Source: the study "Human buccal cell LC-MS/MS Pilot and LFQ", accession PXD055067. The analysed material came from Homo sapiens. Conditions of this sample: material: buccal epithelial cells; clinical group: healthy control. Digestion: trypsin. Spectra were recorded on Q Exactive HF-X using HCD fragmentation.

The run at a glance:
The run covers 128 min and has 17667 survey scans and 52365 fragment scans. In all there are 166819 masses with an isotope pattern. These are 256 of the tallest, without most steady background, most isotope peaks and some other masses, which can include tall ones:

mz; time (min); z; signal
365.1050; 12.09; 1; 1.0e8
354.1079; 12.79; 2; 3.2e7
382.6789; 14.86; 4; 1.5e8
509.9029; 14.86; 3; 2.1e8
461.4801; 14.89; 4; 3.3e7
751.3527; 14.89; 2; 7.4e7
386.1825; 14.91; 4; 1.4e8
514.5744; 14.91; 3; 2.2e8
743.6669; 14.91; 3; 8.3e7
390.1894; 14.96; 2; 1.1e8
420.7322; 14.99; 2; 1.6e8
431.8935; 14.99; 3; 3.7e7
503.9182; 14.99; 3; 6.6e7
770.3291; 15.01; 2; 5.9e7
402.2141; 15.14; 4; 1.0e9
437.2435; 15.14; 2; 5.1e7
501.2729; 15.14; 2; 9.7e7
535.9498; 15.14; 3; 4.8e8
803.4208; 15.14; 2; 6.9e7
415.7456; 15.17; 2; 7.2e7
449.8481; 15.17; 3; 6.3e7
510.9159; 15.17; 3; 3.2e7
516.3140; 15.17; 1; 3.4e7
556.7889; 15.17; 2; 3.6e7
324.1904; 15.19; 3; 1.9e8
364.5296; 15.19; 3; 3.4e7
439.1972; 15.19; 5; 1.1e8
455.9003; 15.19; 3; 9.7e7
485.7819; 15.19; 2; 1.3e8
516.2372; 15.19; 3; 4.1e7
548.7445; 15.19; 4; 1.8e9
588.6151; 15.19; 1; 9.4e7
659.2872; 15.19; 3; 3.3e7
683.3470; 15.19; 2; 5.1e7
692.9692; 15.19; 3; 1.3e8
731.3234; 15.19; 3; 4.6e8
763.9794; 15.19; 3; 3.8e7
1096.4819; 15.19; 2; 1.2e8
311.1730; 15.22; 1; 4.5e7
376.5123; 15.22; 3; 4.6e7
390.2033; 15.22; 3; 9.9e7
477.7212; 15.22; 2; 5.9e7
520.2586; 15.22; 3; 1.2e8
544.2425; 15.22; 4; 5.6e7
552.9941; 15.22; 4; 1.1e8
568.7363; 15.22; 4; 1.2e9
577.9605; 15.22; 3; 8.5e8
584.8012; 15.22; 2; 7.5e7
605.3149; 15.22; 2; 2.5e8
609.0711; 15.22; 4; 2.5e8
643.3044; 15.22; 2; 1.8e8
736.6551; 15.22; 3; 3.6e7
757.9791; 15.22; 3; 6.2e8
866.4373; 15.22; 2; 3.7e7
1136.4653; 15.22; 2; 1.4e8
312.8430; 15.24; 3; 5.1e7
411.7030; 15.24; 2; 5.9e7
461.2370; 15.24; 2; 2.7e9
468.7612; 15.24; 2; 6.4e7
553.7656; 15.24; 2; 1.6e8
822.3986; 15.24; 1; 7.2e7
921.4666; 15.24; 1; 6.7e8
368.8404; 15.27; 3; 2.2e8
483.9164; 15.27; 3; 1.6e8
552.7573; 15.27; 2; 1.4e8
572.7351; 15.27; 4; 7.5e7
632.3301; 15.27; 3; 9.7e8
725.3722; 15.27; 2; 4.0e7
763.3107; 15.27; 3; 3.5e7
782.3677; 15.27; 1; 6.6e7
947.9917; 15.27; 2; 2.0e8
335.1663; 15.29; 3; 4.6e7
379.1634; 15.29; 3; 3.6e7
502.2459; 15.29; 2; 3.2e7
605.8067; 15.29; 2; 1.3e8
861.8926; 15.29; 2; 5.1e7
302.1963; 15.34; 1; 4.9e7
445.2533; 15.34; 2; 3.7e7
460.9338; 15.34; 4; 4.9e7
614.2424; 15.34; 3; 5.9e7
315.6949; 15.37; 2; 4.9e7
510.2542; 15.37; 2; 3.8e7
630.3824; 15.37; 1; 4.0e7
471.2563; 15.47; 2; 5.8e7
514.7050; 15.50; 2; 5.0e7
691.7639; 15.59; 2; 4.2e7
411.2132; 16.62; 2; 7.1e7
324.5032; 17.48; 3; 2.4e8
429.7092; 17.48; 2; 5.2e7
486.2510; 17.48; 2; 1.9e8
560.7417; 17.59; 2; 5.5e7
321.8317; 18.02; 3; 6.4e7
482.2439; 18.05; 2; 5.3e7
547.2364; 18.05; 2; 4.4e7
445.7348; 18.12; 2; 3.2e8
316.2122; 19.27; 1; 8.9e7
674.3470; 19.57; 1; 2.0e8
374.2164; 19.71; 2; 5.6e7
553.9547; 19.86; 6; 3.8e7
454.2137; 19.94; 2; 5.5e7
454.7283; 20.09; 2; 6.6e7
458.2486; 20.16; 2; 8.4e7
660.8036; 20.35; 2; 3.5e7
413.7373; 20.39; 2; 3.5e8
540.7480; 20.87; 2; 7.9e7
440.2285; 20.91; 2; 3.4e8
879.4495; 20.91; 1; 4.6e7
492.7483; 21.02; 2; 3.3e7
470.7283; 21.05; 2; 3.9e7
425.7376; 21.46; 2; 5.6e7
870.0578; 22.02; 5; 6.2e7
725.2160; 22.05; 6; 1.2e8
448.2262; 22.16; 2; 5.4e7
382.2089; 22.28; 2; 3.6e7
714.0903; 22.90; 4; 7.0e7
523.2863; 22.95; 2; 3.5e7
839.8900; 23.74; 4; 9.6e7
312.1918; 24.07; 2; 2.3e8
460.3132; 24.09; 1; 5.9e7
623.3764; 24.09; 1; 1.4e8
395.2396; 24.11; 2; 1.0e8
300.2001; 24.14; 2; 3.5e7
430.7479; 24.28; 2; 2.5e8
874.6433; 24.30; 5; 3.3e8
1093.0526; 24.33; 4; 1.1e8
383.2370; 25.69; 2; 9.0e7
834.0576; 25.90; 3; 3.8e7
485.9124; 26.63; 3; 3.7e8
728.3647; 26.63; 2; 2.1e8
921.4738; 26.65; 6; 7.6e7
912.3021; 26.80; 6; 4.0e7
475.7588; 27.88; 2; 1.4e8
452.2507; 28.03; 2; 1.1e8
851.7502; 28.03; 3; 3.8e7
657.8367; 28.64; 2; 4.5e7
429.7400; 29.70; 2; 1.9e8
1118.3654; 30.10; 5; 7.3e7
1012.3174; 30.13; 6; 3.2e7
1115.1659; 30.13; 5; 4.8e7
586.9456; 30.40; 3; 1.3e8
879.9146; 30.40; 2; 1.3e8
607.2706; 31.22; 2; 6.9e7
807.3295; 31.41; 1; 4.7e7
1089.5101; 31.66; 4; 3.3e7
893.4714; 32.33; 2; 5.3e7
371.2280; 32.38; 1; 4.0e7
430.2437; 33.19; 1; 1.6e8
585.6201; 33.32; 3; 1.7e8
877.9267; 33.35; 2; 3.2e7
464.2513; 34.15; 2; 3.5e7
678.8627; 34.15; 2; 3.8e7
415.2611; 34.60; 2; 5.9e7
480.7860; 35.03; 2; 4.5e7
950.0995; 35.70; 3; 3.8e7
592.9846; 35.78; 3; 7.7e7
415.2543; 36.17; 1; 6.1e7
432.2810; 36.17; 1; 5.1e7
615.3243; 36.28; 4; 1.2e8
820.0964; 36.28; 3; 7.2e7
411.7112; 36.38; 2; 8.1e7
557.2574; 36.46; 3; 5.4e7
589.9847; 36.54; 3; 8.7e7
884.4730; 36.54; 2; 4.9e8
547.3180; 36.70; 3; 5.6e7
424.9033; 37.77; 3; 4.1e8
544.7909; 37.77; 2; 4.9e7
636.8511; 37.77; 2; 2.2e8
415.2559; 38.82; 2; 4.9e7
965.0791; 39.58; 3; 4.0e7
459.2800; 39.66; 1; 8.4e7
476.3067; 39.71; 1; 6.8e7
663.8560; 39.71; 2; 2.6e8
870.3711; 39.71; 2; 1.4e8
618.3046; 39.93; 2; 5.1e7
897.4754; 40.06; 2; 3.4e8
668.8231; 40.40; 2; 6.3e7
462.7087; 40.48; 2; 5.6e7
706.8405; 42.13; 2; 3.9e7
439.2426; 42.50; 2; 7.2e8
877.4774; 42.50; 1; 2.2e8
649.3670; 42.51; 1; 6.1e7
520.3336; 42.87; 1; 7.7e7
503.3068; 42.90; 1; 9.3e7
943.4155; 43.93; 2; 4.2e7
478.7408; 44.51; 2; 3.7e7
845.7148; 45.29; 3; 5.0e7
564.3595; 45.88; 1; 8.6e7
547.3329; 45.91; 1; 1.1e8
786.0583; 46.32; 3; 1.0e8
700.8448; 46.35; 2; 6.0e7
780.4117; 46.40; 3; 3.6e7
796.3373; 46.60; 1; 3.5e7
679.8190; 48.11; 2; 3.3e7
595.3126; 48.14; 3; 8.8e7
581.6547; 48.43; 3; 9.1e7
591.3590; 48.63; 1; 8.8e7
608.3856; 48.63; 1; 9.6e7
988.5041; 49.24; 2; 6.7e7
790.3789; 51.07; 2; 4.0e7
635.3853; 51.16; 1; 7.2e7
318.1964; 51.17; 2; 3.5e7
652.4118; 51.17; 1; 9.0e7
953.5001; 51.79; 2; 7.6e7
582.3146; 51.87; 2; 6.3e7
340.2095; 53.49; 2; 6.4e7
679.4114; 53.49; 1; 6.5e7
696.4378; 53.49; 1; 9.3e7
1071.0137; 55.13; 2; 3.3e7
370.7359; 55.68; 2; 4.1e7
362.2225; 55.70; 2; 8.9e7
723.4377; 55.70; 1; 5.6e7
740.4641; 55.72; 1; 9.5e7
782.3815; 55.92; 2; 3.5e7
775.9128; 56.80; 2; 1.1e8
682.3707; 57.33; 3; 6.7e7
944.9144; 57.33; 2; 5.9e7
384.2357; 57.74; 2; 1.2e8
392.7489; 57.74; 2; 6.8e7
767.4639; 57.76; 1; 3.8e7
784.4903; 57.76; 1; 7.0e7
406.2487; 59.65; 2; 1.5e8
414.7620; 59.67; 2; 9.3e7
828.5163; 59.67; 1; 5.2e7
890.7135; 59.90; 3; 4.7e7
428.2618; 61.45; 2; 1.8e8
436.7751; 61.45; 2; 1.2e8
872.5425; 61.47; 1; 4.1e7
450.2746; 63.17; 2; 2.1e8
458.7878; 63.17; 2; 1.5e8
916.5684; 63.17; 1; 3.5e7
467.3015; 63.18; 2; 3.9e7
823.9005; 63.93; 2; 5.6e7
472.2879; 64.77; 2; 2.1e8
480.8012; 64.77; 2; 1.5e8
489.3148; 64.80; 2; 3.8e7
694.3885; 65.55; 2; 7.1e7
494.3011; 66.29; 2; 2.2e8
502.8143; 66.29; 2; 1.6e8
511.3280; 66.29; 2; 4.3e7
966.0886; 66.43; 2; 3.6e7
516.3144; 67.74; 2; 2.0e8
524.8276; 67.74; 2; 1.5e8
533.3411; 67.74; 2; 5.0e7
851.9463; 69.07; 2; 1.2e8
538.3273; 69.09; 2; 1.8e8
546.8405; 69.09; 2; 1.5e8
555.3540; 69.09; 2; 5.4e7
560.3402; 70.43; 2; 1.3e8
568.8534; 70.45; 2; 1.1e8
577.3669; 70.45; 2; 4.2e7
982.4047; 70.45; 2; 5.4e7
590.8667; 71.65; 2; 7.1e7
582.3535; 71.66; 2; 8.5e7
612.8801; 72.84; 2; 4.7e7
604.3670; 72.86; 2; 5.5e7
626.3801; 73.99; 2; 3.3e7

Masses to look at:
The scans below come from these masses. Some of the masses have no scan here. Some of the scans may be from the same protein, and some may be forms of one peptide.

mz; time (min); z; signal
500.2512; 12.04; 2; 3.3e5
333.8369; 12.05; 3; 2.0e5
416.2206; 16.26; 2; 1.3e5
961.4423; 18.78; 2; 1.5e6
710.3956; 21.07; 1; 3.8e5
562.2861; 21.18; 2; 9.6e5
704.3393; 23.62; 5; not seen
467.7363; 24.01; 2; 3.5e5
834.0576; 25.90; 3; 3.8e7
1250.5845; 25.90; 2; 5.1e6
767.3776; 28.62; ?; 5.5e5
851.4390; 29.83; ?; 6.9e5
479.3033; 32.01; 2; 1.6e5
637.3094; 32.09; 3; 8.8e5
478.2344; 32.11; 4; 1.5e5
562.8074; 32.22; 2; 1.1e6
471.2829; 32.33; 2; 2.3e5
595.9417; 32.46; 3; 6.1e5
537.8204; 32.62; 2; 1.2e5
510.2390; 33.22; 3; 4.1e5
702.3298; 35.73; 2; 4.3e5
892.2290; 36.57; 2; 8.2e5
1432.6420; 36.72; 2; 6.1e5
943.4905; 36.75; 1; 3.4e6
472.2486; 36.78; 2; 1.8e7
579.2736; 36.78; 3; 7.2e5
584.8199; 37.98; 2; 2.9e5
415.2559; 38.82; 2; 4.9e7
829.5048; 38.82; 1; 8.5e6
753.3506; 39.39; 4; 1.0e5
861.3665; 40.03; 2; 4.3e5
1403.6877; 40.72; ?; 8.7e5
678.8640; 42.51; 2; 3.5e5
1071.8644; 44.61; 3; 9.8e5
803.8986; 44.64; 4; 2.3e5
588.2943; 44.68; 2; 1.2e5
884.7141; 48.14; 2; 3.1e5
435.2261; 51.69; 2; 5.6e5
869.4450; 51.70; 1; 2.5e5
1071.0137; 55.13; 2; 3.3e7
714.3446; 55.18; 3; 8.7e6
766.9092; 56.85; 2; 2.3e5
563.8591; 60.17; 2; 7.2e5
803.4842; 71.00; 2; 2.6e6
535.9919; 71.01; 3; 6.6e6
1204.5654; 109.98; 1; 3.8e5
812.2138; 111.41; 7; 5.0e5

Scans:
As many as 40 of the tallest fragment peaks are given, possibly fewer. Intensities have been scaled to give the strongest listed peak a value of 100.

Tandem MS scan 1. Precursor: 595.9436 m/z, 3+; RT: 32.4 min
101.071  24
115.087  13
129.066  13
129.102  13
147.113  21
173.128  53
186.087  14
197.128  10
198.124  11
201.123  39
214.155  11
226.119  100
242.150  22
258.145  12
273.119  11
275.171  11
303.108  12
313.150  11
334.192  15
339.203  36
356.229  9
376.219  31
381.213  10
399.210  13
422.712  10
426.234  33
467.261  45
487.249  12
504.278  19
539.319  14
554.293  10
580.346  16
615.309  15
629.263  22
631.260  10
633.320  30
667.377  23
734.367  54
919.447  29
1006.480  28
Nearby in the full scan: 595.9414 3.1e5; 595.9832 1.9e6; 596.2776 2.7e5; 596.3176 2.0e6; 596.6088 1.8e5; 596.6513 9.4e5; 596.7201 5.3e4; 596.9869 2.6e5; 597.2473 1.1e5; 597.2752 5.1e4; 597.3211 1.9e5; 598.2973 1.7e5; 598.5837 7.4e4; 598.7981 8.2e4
What each peak is:
226.119	b2+
426.234	b4+
101.071	a1+
629.263	y5+
399.210	y3+
198.124	a2+
631.260	y10++
Top candidate: QPTVVGEEW(+31.99)VDDHSR (prob. 35%); alternatively none of these (prob. 65%)
From: Cornulin (CRNN, Q9UBG3), if the peptide is right

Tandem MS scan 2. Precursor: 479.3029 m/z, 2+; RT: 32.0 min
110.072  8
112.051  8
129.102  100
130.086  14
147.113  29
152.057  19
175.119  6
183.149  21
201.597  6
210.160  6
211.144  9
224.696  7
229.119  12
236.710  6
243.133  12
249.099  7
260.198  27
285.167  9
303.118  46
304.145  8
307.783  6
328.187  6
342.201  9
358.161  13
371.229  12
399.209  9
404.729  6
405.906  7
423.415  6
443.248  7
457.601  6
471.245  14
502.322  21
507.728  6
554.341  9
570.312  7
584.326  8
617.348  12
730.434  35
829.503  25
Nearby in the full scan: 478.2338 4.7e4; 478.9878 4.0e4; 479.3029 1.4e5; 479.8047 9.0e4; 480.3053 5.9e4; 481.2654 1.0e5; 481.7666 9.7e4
What each peak is:
129.102	y1-H2O+
730.434	y6+
147.113	y1+
260.198	y2+
829.503	y7+
502.322	y4+
471.245	LDLE internal
130.086	y1-NH3+
358.161	DLE internal
617.348	y5+
371.229	y3-H2O+
342.201	LDL internal
211.144	b2-NH3+
210.160	b2-H2O+
328.187	VLD internal
Top candidate: KVLDLELK (prob. 99%)
From: Annexin A1 (ANXA1, P04083)

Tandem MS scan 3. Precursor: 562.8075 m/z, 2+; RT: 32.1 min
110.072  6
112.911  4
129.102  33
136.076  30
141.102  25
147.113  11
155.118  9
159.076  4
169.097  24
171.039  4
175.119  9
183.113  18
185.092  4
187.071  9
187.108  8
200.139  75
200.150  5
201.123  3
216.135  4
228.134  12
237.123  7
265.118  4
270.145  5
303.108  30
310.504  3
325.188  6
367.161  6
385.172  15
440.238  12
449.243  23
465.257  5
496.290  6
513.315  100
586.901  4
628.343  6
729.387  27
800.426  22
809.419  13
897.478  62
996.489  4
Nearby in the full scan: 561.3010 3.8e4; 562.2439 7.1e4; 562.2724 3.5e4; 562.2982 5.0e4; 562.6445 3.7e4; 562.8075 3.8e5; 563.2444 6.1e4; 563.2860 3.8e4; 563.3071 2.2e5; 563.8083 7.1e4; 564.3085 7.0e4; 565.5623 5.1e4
What each peak is:
513.315	y4+
200.139	a2+
897.478	y8+
729.387	y6+
141.102	PA-CO internal
169.097	PA internal
449.243	y8++
800.426	y7+
385.172	PATD internal
228.134	b2+
440.238	y8-H2O++
175.119	y1+
325.188	b3+
496.290	y4-NH3+
628.343	y5+
270.145	PAT internal
Top candidate: NLPATDPLQR (prob. 99%)
From: Extracellular matrix protein 1 (ECM1, Q16610)

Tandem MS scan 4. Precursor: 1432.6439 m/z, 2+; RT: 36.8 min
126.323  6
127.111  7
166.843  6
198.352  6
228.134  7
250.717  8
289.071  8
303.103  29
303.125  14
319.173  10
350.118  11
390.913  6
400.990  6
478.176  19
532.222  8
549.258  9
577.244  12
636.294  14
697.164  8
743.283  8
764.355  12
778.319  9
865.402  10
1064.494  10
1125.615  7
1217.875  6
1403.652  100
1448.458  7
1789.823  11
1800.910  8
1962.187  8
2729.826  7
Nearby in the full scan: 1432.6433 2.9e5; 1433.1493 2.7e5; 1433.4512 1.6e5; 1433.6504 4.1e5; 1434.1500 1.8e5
What each peak is:
1403.652	y15+
478.176	b3+
636.294	y6+
764.355	y8+
577.244	b4+
350.118	b2+
1789.823	y19+
865.402	y9+
1064.494	y11+
319.173	y3+
778.319	b6+
549.258	y5+
228.134	QV internal
Top candidate: W(+31.99)MQVSNPEAGETVPGGQAQTGASTESGR (prob. 25%); alternatively WM(+31.99)QVSNPEAGETVPGGQAQTGASTESGR (prob. 15%); alternatively none of these (prob. 60%)
Localization is not certain.
From: Cornulin (CRNN, Q9UBG3), if the peptide is right

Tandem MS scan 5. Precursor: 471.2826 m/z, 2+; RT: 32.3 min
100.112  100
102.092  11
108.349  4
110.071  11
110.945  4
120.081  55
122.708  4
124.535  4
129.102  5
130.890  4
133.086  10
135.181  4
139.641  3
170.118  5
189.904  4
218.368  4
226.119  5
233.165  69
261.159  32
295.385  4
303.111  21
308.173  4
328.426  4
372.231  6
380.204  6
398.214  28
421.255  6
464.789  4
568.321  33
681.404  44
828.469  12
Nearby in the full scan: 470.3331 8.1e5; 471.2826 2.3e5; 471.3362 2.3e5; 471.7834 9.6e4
What each peak is:
233.165	a2+
120.081	Imm-F
681.404	b6+
568.321	y6+
261.159	b2+
398.214	y4+
828.469	y8+
110.071	Imm-H
421.255	LGIH internal
380.204	y4-H2O+
129.102	y1-H2O+
308.173	GIH internal
Top candidate: LFLGIHGGK (prob. 99%)
From: Interleukin-1 receptor antagonist protein (IL1RN, P18510)

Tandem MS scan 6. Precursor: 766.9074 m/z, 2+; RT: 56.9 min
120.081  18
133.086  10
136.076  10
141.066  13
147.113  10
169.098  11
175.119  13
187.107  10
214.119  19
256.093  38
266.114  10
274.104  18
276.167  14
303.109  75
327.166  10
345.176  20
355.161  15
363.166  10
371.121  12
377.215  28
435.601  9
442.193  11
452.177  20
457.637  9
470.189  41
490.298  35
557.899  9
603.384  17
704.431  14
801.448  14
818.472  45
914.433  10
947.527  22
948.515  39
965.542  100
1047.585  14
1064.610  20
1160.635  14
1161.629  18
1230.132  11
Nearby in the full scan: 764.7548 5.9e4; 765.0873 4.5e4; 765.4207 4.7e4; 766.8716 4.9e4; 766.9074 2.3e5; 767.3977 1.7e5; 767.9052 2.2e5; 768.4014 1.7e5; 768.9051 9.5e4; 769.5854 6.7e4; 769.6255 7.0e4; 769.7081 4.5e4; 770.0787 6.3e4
What each peak is:
965.542	y8+
818.472	y7+
948.515	y8-NH3+
256.093	b3+
490.298	y4+
377.215	y3+
947.527	y8-H2O+
452.177	b5-NH3+
1064.610	y9+
214.119	VN internal
1161.629	y10-NH3+
120.081	Imm-F
603.384	y5+
355.161	b4+
1160.635	y10-H2O+
704.431	y6+
276.167	y2+
801.448	y7-NH3+
1047.585	y9-NH3+
175.119	y1+
141.066	b2+
363.166	FNT internal
327.166	a4+
Top candidate: GT(-18.01)DVNVFNTILTTR (prob. 40%); alternatively GTD(-18.01)VNVFNTILTTR (prob. 20%); alternatively none of these (prob. 40%)
Localization is not certain.
From: Annexin A1 (ANXA1, P04083), if the peptide is right

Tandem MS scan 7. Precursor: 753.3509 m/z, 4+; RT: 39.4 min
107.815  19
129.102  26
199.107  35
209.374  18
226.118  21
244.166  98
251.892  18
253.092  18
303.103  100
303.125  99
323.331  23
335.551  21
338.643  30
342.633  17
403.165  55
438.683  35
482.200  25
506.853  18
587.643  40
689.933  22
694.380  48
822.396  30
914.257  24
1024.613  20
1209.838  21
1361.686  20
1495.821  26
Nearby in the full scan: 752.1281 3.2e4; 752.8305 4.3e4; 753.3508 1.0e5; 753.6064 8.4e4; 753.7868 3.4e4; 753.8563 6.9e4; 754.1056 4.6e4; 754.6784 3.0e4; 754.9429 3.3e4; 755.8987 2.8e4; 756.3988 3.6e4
What each peak is:
303.125	b5++
244.166	y2+
403.165	b7++
438.683	b8++
199.107	TP internal
338.643	b6++
129.102	y1-H2O+
482.200	b9++
253.092	b2+
Top candidate: DHSHQAEASSDSIFHSQGTPNSFTVVPK (prob. 90%)
From: Uncharacterized protein C6orf132 (C6orf132, Q5T0Z8)

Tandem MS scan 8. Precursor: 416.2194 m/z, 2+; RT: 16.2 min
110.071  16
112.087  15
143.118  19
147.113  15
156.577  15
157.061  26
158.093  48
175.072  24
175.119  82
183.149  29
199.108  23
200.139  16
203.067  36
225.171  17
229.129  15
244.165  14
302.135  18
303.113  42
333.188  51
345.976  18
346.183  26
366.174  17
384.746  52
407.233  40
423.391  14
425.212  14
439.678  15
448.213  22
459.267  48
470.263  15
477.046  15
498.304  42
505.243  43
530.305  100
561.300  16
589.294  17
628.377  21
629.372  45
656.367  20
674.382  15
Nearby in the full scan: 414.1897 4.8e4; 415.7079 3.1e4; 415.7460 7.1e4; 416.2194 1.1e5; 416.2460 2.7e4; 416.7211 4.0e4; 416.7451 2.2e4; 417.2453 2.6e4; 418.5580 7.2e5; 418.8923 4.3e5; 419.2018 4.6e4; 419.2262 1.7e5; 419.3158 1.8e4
What each peak is:
530.305	y5+
175.119	y1+
459.267	y4+
158.093	y1-NH3+
629.372	y6+
203.067	b2+
346.183	y3+
175.072	a2+
302.135	b3+
112.087	Imm-R-NH3
Top candidate: SDVALNGR (prob. 98%)
From: Uncharacterized protein C6orf132 (C6orf132, Q5T0Z8)

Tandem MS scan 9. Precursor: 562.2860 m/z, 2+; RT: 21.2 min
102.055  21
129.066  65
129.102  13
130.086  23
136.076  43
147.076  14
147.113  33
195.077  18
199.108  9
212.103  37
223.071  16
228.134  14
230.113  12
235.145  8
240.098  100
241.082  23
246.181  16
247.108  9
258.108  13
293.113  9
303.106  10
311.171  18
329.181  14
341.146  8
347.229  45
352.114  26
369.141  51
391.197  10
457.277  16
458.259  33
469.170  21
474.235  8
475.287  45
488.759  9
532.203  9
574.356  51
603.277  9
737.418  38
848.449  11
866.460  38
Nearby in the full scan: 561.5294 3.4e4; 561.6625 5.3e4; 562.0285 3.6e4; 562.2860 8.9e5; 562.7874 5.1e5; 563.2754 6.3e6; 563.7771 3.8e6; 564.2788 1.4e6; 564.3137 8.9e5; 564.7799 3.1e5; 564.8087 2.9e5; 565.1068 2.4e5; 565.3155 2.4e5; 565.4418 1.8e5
What each peak is:
240.098	b2-H2O+
369.141	b3-H2O+
574.356	y5+
347.229	y3+
475.287	y4+
136.076	Imm-Y
737.418	y6+
866.460	y7+
458.259	y4-NH3+
147.113	y1+
241.082	b2-NH3+
130.086	y1-NH3+
102.055	a1+
311.171	VQT-H2O internal
457.277	y4-H2O+
246.181	y2+
228.134	VQ internal
329.181	VQT internal
129.102	y1-H2O+
258.108	b2+
230.113	a2+
848.449	y7-H2O+
391.197	YVQ internal
293.113	EY internal
532.203	b4-H2O+
488.759	y8-H2O++
Top candidate: EQEYVQTVK (prob. 99%)
From: Annexin A1 (ANXA1, P04083)

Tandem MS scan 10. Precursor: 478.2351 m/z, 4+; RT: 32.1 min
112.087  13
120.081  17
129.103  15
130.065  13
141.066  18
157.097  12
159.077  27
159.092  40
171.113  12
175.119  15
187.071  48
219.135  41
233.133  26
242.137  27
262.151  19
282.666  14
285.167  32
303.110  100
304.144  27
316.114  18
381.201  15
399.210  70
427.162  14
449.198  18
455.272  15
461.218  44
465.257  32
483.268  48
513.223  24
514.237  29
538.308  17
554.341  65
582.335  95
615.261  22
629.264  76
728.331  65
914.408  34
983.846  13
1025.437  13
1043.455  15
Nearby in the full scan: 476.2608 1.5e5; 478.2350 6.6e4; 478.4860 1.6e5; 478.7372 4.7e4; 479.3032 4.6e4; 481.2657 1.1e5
What each peak is:
582.335	b5+
629.264	y5+
399.210	y3+
554.341	a5+
728.331	y6+
187.071	GE internal
483.268	b4+
159.092	Imm-W
914.408	y7+
285.167	b2+
465.257	b4-H2O+
514.237	y4+
159.077	GE-CO internal
242.137	b4++
233.133	b4-H2O++
513.223	y8-H2O++
615.261	y10++
262.151	y2+
449.198	y7-NH3++
316.114	GEE internal
175.119	y1+
129.103	VG-CO internal
381.201	y3-H2O+
1043.455	y8+
455.272	a4+
282.666	b5-H2O++
112.087	Imm-R-NH3
1025.437	y8-H2O+
157.097	VG internal
Top candidate: RQPTVVGEEWVDDHSR (prob. 99%)
From: Cornulin (CRNN, Q9UBG3)

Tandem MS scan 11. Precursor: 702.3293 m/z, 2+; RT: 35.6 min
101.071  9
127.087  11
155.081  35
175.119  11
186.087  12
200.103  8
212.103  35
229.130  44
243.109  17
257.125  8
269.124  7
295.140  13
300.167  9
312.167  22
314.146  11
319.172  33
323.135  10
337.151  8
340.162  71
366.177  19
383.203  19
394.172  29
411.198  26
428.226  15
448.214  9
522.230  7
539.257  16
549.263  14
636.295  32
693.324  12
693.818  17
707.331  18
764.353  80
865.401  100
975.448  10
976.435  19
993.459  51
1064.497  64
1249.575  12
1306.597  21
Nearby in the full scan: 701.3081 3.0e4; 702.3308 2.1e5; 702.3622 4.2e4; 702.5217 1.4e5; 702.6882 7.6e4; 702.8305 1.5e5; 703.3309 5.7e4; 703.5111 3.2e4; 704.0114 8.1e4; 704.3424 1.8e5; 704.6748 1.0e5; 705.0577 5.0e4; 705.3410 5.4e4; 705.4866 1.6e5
What each peak is:
865.401	y9+
764.353	y8+
340.162	b4+
1064.497	y11+
993.459	y10+
155.081	b2+
212.103	b3+
319.172	y3+
636.295	y6+
394.172	b5-NH3+
411.198	b5+
312.167	a4+
1306.597	y14+
976.435	y10-NH3+
383.203	a5+
707.331	y7+
243.109	GGQ internal
693.818	parent-NH3++
539.257	b6+
549.263	y5+
693.324	parent-H2O++
1249.575	y13+
186.087	GQ internal
175.119	y1+
127.087	a2+
314.146	GGQA internal
975.448	y10-H2O+
323.135	b4-NH3+
101.071	Imm-Q
448.214	y4+
200.103	QA internal
257.125	GQA internal
522.230	b6-NH3+
Top candidate: PGGQAQTGASTESGR (prob. 99%)
From: Cornulin (CRNN, Q9UBG3)

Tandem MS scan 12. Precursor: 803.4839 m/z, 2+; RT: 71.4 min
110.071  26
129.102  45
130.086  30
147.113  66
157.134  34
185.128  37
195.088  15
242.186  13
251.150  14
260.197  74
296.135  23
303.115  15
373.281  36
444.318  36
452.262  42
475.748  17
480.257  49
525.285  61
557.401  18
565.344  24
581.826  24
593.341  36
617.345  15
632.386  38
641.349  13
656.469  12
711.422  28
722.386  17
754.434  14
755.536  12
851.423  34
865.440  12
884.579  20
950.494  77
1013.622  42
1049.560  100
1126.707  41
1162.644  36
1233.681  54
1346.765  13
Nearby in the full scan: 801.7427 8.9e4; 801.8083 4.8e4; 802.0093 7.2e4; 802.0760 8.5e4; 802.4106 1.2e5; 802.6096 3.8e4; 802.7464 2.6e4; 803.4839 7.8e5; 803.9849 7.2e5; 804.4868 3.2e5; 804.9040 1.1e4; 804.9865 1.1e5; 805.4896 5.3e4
What each peak is:
1049.560	b10+
950.494	b9+
260.197	y2+
147.113	y1+
525.285	b10++
1233.681	b12+
480.257	b5+
129.102	y1-H2O+
1013.622	y9+
452.262	a5+
1126.707	y10+
632.386	y11++
185.128	b2+
373.281	y3+
593.341	b6+
444.318	y4+
1162.644	b11+
157.134	a2+
851.423	b8+
130.086	y1-NH3+
711.422	y13++
110.071	Imm-H
581.826	b11++
565.344	a6+
296.135	TGH internal
884.579	y8+
557.401	y5+
475.748	b9++
722.386	b7+
195.088	GH internal
617.345	b12++
251.150	HL internal
242.186	y2-H2O+
1346.765	b13+
755.536	y7+
656.469	y6+
Top candidate: ALTGHLEEVVLALLK (prob. 99%)
From: Annexin A1 (ANXA1, P04083)

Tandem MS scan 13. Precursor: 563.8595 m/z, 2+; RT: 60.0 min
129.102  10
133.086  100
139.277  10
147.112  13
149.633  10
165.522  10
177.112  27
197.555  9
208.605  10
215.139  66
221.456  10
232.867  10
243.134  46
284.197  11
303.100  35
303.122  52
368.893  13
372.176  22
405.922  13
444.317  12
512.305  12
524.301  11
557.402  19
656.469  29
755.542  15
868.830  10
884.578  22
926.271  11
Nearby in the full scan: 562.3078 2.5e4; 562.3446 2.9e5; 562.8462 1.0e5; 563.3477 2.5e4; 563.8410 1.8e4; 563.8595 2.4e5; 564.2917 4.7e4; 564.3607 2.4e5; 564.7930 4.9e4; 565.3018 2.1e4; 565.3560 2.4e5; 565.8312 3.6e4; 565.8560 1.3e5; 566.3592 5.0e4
Relative to scan 12, this peptide measures about 479.25 Da lighter. Recurring here: that scan's y1+, y4+, y5+, y6+, y7+ and y8+. Moved by the same mass: scan 12's b7+ to 243.134 (b2+ here), b8+ to 372.176 (b3+ here).
What each peak is:
215.139	a2+
243.134	b2+
656.469	y6+
884.578	y8+
372.176	b3+
557.402	y5+
755.542	y7+
147.112	y1+
444.317	y4+
284.197	VLA internal
129.102	y1-H2O+
Top candidate: LEEVVLALLK (prob. 99%)
From: Annexin A1 (ANXA1, P04083)

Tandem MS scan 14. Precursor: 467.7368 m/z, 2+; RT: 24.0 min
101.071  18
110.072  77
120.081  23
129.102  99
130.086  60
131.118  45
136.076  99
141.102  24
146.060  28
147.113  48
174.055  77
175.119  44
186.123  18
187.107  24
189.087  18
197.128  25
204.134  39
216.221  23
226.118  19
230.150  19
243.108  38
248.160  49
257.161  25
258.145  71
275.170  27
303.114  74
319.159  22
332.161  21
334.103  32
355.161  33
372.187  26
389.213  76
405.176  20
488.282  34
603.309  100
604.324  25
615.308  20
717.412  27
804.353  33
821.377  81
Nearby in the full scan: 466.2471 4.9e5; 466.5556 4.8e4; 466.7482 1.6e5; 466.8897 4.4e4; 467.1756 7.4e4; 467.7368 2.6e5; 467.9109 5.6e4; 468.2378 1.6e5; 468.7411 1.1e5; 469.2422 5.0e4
What each peak is:
603.309	y5+
129.102	y1-H2O+
821.377	y6+
389.213	y3+
258.145	y2-NH3+
130.086	y1-NH3+
147.113	y1+
488.282	y4+
804.353	y6-NH3+
275.170	y2+
372.187	y3-NH3+
257.161	y2-H2O+
332.161	b2+
101.071	Imm-Q
Top candidate: IW(+31.99)DVNQK (prob. 90%)
From: Interleukin-1 receptor antagonist protein (IL1RN, P18510)

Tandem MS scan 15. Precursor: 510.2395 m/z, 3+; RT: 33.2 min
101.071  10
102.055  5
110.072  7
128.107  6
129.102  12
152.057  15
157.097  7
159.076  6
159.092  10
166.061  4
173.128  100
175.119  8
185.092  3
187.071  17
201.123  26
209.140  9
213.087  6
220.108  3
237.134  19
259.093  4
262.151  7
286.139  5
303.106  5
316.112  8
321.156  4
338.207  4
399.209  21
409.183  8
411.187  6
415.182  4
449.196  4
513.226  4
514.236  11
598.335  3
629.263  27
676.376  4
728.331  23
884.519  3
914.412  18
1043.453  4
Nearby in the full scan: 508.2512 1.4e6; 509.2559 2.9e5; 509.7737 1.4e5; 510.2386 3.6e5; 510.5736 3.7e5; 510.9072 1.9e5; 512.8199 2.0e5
Compared with scan 10, the neutral mass is about 381.21 Da lighter. Shared peaks include scan 10's y1+, y2+, y3+, y4+, y5+, y6+, y7+ and y8+. Shifted by that mass: that scan's b5+ to 201.123 (b2+ here).
What each peak is:
173.128	a2+
629.263	y5+
201.123	b2+
728.331	y6+
399.209	y3+
914.412	y7+
187.071	GE internal
129.102	VG-CO internal
514.236	y4+
159.092	Imm-W
316.112	GEE internal
175.119	y1+
110.072	Imm-H
262.151	y2+
157.097	VG internal
159.076	GE-CO internal
286.139	VGE internal
102.055	Imm-E
513.226	y8-H2O++
449.196	y7-NH3++
1043.453	y8+
259.093	EE internal
415.182	VGEE internal
Top candidate: TVVGEEWVDDHSR (prob. 99%)
From: Cornulin (CRNN, Q9UBG3)

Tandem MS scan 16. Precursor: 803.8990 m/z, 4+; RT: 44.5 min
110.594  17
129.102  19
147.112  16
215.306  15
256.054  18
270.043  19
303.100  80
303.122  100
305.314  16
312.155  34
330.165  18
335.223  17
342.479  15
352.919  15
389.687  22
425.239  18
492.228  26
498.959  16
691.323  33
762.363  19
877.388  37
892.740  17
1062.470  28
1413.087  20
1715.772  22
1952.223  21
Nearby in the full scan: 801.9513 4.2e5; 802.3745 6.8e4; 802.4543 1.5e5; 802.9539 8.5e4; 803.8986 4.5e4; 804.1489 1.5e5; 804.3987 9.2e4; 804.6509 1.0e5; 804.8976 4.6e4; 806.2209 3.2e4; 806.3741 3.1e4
What each peak is:
877.388	y8+
312.155	b3-H2O+
691.323	y6+
1062.470	y10+
492.228	y4+
762.363	y7+
129.102	y1-H2O+
330.165	b3+
425.239	b4-H2O+
147.112	y1+
Top candidate: ETVILRLDQGN(+0.98)LHTSVSSAQGQDAAQSEEK (prob. 35%); alternatively ETVILRLDQ(+0.98)GNLHTSVSSAQGQDAAQSEEK (prob. 10%); alternatively ETVILRLDQGNLHTSVSSAQ(+0.98)GQDAAQSEEK (prob. 5%); alternatively ETVILRLDQGNLHTSVSSAQGQDAAQSEEK picked at isotope +1 (prob. 5%); alternatively none of these (prob. 45%)
The 1 Da shift has two readings: isotope or deamidation.
From: Cornulin (CRNN, Q9UBG3), if the peptide is right

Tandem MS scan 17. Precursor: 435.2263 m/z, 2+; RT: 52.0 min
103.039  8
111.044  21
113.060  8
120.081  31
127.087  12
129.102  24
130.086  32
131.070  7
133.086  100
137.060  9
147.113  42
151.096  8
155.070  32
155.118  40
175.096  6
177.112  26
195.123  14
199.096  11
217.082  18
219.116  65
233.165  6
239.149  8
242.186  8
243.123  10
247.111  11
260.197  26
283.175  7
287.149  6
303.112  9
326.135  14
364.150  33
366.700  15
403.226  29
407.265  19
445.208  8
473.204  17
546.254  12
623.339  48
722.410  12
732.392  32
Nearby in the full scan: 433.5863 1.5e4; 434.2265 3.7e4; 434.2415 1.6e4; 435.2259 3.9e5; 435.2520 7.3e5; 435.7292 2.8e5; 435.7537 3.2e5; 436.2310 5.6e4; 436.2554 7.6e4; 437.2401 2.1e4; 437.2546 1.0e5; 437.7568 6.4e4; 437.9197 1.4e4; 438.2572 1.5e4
What each peak is:
219.116	a2+
623.339	y5+
147.113	y1+
364.150	SEF internal
130.086	y1-NH3+
120.081	Imm-F
403.226	parent-CH4SO++
260.197	y2+
129.102	y1-H2O+
407.265	y3+
546.254	b5-CH4SO+
722.410	y6+
247.111	b2+
242.186	y2-H2O+
Top candidate: M(+15.99)VSEFLK (prob. 99%)
From: Annexin A1 (ANXA1, P04083)

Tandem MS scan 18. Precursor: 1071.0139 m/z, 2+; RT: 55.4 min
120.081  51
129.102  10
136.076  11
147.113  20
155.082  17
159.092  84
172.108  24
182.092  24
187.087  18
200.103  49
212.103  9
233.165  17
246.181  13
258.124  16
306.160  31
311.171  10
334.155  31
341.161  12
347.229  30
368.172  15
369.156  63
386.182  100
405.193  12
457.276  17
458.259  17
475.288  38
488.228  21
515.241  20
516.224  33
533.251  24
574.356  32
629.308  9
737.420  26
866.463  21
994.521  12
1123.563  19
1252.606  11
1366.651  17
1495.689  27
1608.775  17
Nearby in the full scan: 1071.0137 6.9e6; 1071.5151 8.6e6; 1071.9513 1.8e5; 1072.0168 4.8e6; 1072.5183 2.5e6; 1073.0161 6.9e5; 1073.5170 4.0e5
Against scan 9, the neutral mass is about 1017.46 Da heavier. Shared peaks include that scan's y1+, y2+, y3+, y4+, y5+, y6+ and y7+.
What each peak is:
386.182	b3+
159.092	Imm-W
369.156	b3-NH3+
120.081	Imm-F
200.103	b2+
475.288	y4+
516.224	b4-NH3+
574.356	y5+
306.160	WF-CO internal
334.155	WF internal
347.229	y3+
1495.689	y12+
737.420	y6+
172.108	a2+
533.251	b4+
182.092	b2-H2O+
866.463	y7+
515.241	b4-H2O+
147.113	y1+
1123.563	y9+
1366.651	y11+
1608.775	y13+
458.259	y4-NH3+
457.276	y4-H2O+
258.124	AW internal
368.172	b3-H2O+
246.181	y2+
994.521	y8+
405.193	AWF internal
1252.606	y10+
136.076	Imm-Y
129.102	y1-H2O+
629.308	b5-NH3+
Top candidate: QAWFIENEEQEYVQTVK (prob. 99%)
From: Annexin A1 (ANXA1, P04083)

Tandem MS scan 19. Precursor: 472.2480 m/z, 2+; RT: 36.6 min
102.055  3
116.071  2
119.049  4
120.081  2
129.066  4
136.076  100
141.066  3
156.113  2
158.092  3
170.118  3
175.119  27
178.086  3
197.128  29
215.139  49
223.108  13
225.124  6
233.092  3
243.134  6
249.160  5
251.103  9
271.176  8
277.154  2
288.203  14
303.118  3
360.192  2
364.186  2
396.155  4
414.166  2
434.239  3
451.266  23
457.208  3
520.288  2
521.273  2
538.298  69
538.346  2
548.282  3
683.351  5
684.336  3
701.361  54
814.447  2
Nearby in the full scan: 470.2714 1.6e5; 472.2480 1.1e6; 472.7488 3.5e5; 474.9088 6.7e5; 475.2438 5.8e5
What each peak is:
136.076	Imm-Y
538.298	y4+
701.361	y5+
215.139	a2+
175.119	y1+
451.266	y3+
288.203	y2+
223.108	YS-CO internal
251.103	YS internal
271.176	y2-NH3+
243.134	b2+
225.124	b2-H2O+
249.160	LY-CO internal
683.351	y5-H2O+
396.155	YSY-H2O internal
684.336	y5-NH3+
233.092	YS-H2O internal
158.092	y1-NH3+
434.239	y3-NH3+
102.055	a1+
521.273	y4-NH3+
414.166	YSY internal
520.288	y4-H2O+
364.186	LYS internal
814.447	y6+
277.154	LY internal
Top candidate: ELYSYLR (prob. 99%)
From: Cornulin (CRNN, Q9UBG3)

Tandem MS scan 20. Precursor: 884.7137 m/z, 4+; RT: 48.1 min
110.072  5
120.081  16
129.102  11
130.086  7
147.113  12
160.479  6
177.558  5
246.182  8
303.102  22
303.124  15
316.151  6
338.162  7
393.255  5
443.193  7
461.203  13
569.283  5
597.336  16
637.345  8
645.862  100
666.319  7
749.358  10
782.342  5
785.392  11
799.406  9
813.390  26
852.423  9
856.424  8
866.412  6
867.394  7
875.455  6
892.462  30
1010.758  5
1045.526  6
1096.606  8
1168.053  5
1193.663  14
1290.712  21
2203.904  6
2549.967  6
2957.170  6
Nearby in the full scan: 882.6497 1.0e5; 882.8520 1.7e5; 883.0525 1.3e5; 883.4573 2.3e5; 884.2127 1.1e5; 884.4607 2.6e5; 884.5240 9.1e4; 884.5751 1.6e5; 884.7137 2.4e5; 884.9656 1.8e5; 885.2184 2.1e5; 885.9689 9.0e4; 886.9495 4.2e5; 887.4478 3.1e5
What each peak is:
120.081	Imm-F
597.336	b9++
1193.663	b9+
147.113	y1+
129.102	y1-H2O+
130.086	y1-NH3+
Top candidate: KPKM(+15.99)REFFIGLSDQVVEGQWQWVDGTPLTK (prob. 15%); alternatively SLEEILNSIPPPPPPAMTNEAGAPRLM(+15.99)ITHIVN (prob. 5%); alternatively SLEEILNSIPPPPPPAM(+15.99)TNEAGAPRLMITHIVN (prob. 5%); alternatively none of these (prob. 75%)

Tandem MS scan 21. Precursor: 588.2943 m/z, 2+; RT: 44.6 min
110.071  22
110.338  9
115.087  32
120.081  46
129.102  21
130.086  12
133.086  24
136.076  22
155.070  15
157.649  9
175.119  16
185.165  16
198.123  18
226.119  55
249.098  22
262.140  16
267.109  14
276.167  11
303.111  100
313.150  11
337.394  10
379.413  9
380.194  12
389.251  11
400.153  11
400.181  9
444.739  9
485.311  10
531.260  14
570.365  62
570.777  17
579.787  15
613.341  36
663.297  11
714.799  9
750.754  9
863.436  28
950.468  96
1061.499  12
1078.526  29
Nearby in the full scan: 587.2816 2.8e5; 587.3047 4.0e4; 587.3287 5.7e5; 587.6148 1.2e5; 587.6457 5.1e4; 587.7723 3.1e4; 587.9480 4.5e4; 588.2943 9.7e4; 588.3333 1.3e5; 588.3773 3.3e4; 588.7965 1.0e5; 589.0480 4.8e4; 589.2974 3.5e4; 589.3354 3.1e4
What each peak is:
950.468	y8+
226.119	b2+
613.341	y5+
1078.526	y9+
863.436	y7+
110.071	Imm-H
136.076	Imm-Y
198.123	a2+
175.119	y1+
579.787	parent-NH3++
531.260	y9-NH3++
380.194	y6-NH3++
1061.499	y9-NH3+
389.251	y3+
313.150	b3+
276.167	y2+
400.181	b4+
Top candidate: PQSSYSHLTR (prob. 99%)
From: Extracellular matrix protein 1 (ECM1, Q16610)

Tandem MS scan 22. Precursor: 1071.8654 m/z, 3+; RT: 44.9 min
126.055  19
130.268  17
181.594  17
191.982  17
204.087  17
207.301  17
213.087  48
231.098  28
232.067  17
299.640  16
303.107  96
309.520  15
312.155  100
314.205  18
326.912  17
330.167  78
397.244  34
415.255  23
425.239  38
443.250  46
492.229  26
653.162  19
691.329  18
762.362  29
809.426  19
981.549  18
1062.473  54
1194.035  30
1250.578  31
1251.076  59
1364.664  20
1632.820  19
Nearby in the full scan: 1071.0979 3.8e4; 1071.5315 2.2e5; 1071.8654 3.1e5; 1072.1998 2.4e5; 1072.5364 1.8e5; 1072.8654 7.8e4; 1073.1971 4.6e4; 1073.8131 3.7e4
What each peak is:
312.155	b3-H2O+
330.167	b3+
1251.076	y24++ 13C
1062.473	y10+
213.087	b2-H2O+
443.250	b4+
425.239	b4-H2O+
1250.578	y24++
1194.035	y23++
762.362	y7+
231.098	b2+
492.229	y4+
415.255	a4+
314.205	TVI internal
691.329	y6+
Top candidate: ETVILRLDQGNLHTSVSSAQGQDAAQSEEK picked at isotope +2 (prob. 45%); alternatively ETVILRLDQGN(+0.98)LHTSVSSAQGQDAAQSEEK picked at isotope +1 (prob. 30%); alternatively ETVILRLDQ(+0.98)GNLHTSVSSAQGQDAAQSEEK picked at isotope +1 (prob. 5%); alternatively ETVILRLDQGNLHTSVSSAQ(+0.98)GQDAAQSEEK picked at isotope +1 (prob. 5%)
The 1 Da shift has two readings: isotope or deamidation.
From: Cornulin (CRNN, Q9UBG3)

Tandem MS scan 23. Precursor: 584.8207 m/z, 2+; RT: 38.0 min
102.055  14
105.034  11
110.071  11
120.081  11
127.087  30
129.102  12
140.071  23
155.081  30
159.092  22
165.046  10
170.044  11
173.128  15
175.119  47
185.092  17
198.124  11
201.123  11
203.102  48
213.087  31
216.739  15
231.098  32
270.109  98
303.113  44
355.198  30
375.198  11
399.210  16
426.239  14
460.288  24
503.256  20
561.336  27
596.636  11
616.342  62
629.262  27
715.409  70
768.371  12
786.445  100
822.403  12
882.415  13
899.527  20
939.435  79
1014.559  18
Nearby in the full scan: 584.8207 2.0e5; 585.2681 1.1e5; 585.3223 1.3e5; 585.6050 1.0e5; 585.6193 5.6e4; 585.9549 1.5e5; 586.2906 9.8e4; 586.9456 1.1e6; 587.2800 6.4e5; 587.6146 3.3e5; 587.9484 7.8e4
What each peak is:
786.445	y7+
270.109	b3+
715.409	y6+
616.342	y5+
175.119	y1+
213.087	PD internal
155.081	b2+
127.087	a2+
503.256	y4+
899.527	y8+
1014.559	y9+
185.092	PD-CO internal
102.055	Imm-E
375.198	y3+
Top candidate: GPDLAVLQAER (prob. 99%)
From: Epidermal growth factor receptor kinase substrate 8-like protein 1 (EPS8L1, Q8TE68)

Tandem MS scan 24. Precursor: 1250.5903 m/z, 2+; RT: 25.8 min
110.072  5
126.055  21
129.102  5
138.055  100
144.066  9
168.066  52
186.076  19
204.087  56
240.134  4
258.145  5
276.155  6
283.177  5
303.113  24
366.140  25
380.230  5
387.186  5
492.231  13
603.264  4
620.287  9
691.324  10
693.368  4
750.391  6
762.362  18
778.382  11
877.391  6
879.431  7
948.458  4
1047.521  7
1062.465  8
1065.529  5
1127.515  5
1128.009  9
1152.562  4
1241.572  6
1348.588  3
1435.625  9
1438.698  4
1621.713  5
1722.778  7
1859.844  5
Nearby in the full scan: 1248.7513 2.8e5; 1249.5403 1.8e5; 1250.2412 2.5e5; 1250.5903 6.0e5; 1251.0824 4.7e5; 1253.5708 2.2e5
What each peak is:
762.362	y7+
492.231	y4+
778.382	b7+
691.324	y6+
1435.625	y14+
620.287	y5+
1128.009	y22-NH3++
1062.465	y10+
1722.778	y17+
879.431	b8+
1047.521	b10-H2O+
877.391	y8+
750.391	a7+
1241.572	parent-H2O++
276.155	y2+
129.102	y1-H2O+
1127.515	y22-H2O++
1065.529	b10+
258.145	y2-H2O+
1621.713	y16+
1859.844	y18+
110.072	Imm-H
387.186	y3-H2O+
1438.698	b14+
603.264	y5-NH3+
1152.562	b11+
948.458	b9-H2O+
1348.588	y13+
Top candidate: LDQGNLHTSVSSAQGQDAAQSEEK (prob. 90%)
From: Cornulin (CRNN, Q9UBG3)

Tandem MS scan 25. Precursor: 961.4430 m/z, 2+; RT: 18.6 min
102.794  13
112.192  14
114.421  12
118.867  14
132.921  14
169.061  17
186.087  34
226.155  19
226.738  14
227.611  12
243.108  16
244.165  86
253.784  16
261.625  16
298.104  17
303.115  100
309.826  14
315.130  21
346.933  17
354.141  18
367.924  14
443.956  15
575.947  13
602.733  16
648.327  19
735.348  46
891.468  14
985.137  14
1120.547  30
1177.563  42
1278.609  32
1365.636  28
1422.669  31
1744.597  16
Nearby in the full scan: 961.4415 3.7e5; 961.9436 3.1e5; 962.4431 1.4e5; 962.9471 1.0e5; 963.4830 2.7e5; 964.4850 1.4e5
What each peak is:
244.165	y2+
735.348	y7+
1177.563	y12+
186.087	b2+
1278.609	y13+
1422.669	y15+
1120.547	y11+
1365.636	y14+
315.130	QGE internal
226.155	y2-H2O+
648.327	y6+
354.141	b4-H2O+
169.061	b2-NH3+
243.108	b3+
Top candidate: GQGEQGSTGGTNISSTSEPK (prob. 99%)
From: Extracellular matrix protein 1 (ECM1, Q16610)

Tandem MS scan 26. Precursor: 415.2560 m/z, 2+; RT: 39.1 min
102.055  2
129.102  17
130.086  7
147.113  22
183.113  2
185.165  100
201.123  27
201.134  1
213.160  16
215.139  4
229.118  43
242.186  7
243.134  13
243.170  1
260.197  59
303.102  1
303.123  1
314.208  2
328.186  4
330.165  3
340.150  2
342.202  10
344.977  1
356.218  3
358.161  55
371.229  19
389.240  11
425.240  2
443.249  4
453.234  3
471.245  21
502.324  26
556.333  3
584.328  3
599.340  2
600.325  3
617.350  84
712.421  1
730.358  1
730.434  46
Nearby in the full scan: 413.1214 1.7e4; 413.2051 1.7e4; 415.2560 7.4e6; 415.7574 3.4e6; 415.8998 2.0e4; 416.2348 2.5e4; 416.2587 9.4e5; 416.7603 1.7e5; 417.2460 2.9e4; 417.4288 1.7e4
Relative to scan 2, this peptide measures about 128.09 Da lighter. Shared peaks include scan 2's y1+, y2+, y4+, y5+ and y6+.
What each peak is:
185.165	a2+
617.350	y5+
260.197	y2+
358.161	DLE internal
730.434	y6+
229.118	LD internal
201.123	LD-CO internal
502.324	y4+
147.113	y1+
471.245	LDLE internal
371.229	y3-H2O+
129.102	y1-H2O+
213.160	b2+
243.134	LE internal
389.240	y3+
342.202	LDL internal
242.186	y2-H2O+
130.086	y1-NH3+
328.186	b3+
215.139	LE-CO internal
600.325	y5-NH3+
356.218	LEL internal
340.150	DLE-H2O internal
599.340	y5-H2O+
102.055	Imm-E
712.421	y6-H2O+
243.170	y2-NH3+
Top candidate: VLDLELK (prob. 99%)
From: Annexin A1 (ANXA1, P04083)

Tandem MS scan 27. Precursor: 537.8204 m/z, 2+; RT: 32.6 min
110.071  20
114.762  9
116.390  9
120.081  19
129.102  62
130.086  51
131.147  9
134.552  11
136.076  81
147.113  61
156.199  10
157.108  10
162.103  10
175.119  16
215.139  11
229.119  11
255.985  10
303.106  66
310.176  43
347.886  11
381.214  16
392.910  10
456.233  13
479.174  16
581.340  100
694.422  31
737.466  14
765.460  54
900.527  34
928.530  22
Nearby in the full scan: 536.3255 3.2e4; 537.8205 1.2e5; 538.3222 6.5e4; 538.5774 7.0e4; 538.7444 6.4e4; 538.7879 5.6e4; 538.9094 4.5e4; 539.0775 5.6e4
What each peak is:
581.340	b5+
136.076	Imm-Y
129.102	y1-H2O+
147.113	y1+
765.460	b7+
130.086	y1-NH3+
310.176	y2+
900.527	y8-H2O+
694.422	b6+
928.530	b8+
381.214	y3+
737.466	a7+
229.119	DI internal
Top candidate: RLPVDIAYK (prob. 99%)
From: Desmoplakin (DSP, P15924)

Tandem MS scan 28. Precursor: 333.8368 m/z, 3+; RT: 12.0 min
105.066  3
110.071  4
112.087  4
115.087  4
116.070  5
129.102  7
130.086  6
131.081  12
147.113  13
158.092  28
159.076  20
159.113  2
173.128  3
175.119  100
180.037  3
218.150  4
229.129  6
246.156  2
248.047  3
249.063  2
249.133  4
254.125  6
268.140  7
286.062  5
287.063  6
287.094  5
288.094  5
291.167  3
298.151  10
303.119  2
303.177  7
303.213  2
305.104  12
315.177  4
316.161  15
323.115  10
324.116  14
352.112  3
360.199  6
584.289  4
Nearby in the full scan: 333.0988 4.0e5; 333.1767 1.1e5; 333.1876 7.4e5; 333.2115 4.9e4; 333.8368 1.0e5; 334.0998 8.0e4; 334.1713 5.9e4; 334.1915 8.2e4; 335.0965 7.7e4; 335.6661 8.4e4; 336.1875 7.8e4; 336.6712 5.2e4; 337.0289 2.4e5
What each peak is:
175.119	y1+
158.092	y1-NH3+
303.177	y3+
229.129	y2-NH3+
360.199	y4+
584.289	y6+
110.071	Imm-H
112.087	Imm-R-NH3
249.133	y5++
246.156	y2+
Top candidate: SQTVSHGGAR (prob. 99%)
From: Cornulin (CRNN, Q9UBG3)

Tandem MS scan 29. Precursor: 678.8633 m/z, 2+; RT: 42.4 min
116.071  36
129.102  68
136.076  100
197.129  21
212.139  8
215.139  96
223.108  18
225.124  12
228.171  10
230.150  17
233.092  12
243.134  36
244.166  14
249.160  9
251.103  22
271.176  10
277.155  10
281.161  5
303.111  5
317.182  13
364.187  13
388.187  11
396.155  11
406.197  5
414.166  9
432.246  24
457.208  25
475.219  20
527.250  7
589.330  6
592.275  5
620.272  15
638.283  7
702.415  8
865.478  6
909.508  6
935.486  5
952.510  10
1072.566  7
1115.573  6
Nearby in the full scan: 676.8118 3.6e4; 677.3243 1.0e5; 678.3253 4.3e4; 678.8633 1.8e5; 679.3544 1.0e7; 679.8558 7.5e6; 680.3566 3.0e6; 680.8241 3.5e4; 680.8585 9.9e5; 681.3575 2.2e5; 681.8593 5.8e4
What each peak is:
136.076	Imm-Y
215.139	a2+
116.071	y1+
243.134	b2+
432.246	y4+
251.103	YS internal
475.219	b4-H2O+
223.108	YS-CO internal
230.150	TK internal
244.166	y2+
317.182	STK internal
364.187	LYS internal
233.092	YS-H2O internal
225.124	b2-H2O+
396.155	YSY-H2O internal
388.187	b3-H2O+
277.155	LY internal
249.160	LY-CO internal
414.166	YSY internal
212.139	TK-H2O internal
527.250	LYSY internal
638.283	b5-H2O+
406.197	b3+
Top candidate: ELYSYLRSTKP (prob. 99%)
From: Cornulin (CRNN, Q9UBG3)

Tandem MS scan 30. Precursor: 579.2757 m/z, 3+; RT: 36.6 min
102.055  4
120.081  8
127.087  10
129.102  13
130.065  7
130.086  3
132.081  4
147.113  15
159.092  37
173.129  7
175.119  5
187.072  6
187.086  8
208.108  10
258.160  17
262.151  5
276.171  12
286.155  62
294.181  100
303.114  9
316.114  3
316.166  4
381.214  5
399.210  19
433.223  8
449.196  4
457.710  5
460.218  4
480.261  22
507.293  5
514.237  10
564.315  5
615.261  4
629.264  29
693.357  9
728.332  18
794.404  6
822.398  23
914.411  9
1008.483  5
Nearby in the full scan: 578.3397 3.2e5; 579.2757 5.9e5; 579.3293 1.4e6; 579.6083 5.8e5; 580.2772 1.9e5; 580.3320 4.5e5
Against scan 10, this peptide measures about 174.11 Da lighter. Recurring here: scan 10's y1+, y2+, y3+, y4+, y5+, y6+, y7+ and y10++.
What each peak is:
159.092	Imm-W
629.264	y5+
822.398	b8+
399.210	y3+
728.332	y6+
514.237	y4+
208.108	b2-H2O+
693.357	b7+
914.411	y7+
794.404	a8+
1008.483	b9+
507.293	b5+
175.119	y1+
564.315	b6+
262.151	y2+
457.710	y7++
615.261	y10++
449.196	y7-NH3++
102.055	Imm-E
316.114	GEE internal
Top candidate: QPT(-18.01)VVGEEWVDDHSR (prob. 80%); alternatively none of these (prob. 20%)
From: Cornulin (CRNN, Q9UBG3), if the peptide is right

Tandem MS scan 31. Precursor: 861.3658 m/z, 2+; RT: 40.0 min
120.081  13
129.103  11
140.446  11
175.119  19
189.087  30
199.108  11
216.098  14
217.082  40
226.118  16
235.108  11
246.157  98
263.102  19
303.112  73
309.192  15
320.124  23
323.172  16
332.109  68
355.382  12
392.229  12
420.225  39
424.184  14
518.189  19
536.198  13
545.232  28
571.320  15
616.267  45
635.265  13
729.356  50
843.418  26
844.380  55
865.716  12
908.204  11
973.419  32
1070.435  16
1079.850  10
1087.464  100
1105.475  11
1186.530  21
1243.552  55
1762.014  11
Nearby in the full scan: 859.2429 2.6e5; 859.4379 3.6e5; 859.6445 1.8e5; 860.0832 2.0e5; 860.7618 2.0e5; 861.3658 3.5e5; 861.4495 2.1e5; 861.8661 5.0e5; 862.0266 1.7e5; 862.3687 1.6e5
What each peak is:
1087.464	y10+
246.157	y2+
332.109	b3+
844.380	y8+
1243.552	y12+
729.356	y7+
616.267	y6+
217.082	b2+
973.419	y9+
189.087	a2+
545.232	y5+
320.124	DFG internal
1186.530	y11+
175.119	y1+
518.189	b5-H2O+
263.102	DF internal
1070.435	y10-NH3+
120.081	Imm-F
536.198	b5+
635.265	b6+
235.108	DF-CO internal
Top candidate: SEDFGVNEDLADS(-18.01)DAR (prob. 30%); alternatively SEDFGVNEDLAD(-18.01)SDAR (prob. 30%); alternatively SEDFGVNEDLADSD(-18.01)AR (prob. 30%)
Localization is not certain.
From: Annexin A1 (ANXA1, P04083)

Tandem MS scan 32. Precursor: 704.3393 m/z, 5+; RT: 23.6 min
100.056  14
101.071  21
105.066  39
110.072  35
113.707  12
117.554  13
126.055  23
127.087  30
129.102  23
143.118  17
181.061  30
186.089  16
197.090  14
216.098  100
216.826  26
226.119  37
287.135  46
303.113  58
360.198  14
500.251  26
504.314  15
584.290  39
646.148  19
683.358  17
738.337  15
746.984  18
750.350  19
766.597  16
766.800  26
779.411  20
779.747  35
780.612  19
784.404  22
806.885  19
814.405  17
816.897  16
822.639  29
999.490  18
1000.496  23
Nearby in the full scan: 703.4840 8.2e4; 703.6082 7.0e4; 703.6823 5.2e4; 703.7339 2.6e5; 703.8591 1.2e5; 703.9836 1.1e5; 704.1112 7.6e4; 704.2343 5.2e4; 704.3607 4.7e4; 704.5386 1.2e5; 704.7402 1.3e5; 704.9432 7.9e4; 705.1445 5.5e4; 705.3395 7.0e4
What each peak is:
216.098	b2+
287.135	b3+
584.290	y6+
110.072	Imm-H
500.251	y10++
784.404	y8+
101.071	Imm-Q
999.490	y10+
683.358	y7+
186.089	GGA internal
360.198	y4+
Top candidate: SQAVTGGHTQIQAGSHTETVEQDRSQTVSHGGAR (prob. 60%); alternatively none of these (prob. 40%)
From: Cornulin (CRNN, Q9UBG3), if the peptide is right

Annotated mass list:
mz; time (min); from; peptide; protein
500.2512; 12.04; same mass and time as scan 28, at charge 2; SQTVSHGGAR; CRNN
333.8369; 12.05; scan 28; SQTVSHGGAR; CRNN
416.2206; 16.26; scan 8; SDVALNGR; C6orf132
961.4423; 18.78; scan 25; GQGEQGSTGGTNISSTSEPK; ECM1
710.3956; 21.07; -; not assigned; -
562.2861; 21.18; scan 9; EQEYVQTVK; ANXA1
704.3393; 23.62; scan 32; SQAVTGGHTQIQAGSHTETVEQDRSQTVSHGGAR (uncertain); CRNN, if the peptide is right
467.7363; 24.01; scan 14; IW(+31.99)DVNQK; IL1RN
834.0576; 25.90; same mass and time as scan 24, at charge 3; LDQGNLHTSVSSAQGQDAAQSEEK; CRNN
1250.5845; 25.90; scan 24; LDQGNLHTSVSSAQGQDAAQSEEK; CRNN
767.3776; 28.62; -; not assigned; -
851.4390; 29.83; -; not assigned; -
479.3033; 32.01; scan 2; KVLDLELK; ANXA1
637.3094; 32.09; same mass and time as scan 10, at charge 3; RQPTVVGEEWVDDHSR; CRNN
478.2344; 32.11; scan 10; RQPTVVGEEWVDDHSR; CRNN
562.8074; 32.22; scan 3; NLPATDPLQR; ECM1
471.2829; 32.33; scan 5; LFLGIHGGK; IL1RN
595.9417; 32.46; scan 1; QPTVVGEEW(+31.99)VDDHSR (only a guess); CRNN, if the peptide is right
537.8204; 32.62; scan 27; RLPVDIAYK; DSP
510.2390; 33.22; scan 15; TVVGEEWVDDHSR; CRNN
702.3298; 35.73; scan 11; PGGQAQTGASTESGR; CRNN
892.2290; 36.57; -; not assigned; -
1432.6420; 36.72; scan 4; W(+31.99)MQVSNPEAGETVPGGQAQTGASTESGR (only a guess); CRNN, if the peptide is right
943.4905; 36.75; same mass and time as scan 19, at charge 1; ELYSYLR; CRNN
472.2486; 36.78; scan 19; ELYSYLR; CRNN
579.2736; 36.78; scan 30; QPT(-18.01)VVGEEWVDDHSR (uncertain); CRNN, if the peptide is right
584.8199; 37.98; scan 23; GPDLAVLQAER; EPS8L1
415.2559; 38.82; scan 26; VLDLELK; ANXA1
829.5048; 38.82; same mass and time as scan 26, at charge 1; VLDLELK; ANXA1
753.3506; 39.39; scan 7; DHSHQAEASSDSIFHSQGTPNSFTVVPK; C6orf132
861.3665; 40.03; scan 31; SEDFGVNEDLADS(-18.01)DAR (site uncertain); ANXA1
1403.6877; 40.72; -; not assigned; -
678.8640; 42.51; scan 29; ELYSYLRSTKP; CRNN
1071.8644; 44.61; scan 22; ETVILRLDQGNLHTSVSSAQGQDAAQSEEK picked at isotope +2 (uncertain); CRNN
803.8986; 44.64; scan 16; ETVILRLDQGN(+0.98)LHTSVSSAQGQDAAQSEEK (only a guess); CRNN, if the peptide is right
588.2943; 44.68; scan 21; PQSSYSHLTR; ECM1
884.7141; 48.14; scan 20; KPKM(+15.99)REFFIGLSDQVVEGQWQWVDGTPLTK (only a guess); -
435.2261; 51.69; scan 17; M(+15.99)VSEFLK; ANXA1
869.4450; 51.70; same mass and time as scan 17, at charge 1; M(+15.99)VSEFLK; ANXA1
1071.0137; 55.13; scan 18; QAWFIENEEQEYVQTVK; ANXA1
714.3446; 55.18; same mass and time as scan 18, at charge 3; QAWFIENEEQEYVQTVK; ANXA1
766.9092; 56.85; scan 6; GT(-18.01)DVNVFNTILTTR (only a guess); ANXA1, if the peptide is right
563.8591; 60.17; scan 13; LEEVVLALLK; ANXA1
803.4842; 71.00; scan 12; ALTGHLEEVVLALLK; ANXA1
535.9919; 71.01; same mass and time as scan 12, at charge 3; ALTGHLEEVVLALLK; ANXA1
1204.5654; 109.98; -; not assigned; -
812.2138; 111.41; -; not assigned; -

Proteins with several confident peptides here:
- Scans 2, 9, 12, 13, 17, 18, 26 and 31: 8 peptides of Annexin A1 (ANXA1, P04083). These scans cover residues 3-26, 99-113, 189-204 and 250-257 of its 346 residues. Scan 6 may belong here too.
- Scans 3, 21 and 25: 3 peptides of Extracellular matrix protein 1 (ECM1, Q16610). These scans cover residues 196-205, 324-333 and 519-538 of its 540 residues.
- Scans 5 and 14: 2 peptides of Interleukin-1 receptor antagonist protein (IL1RN, P18510). These scans cover residues 40-46 and 81-89 of its 177 residues.
- Scans 7 and 8: 2 peptides of Uncharacterized protein C6orf132 (C6orf132, Q5T0Z8). These scans cover residues 260-267 and 870-897 of its 1188 residues.
- Scans 10, 11, 15, 19, 22, 24, 28 and 29: 8 peptides of Cornulin (CRNN, Q9UBG3). These scans cover residues 363-372, 400-414, 433-478 and 485-495 of its 495 residues. Scans 1, 4, 16, 30 and 32 may belong here too.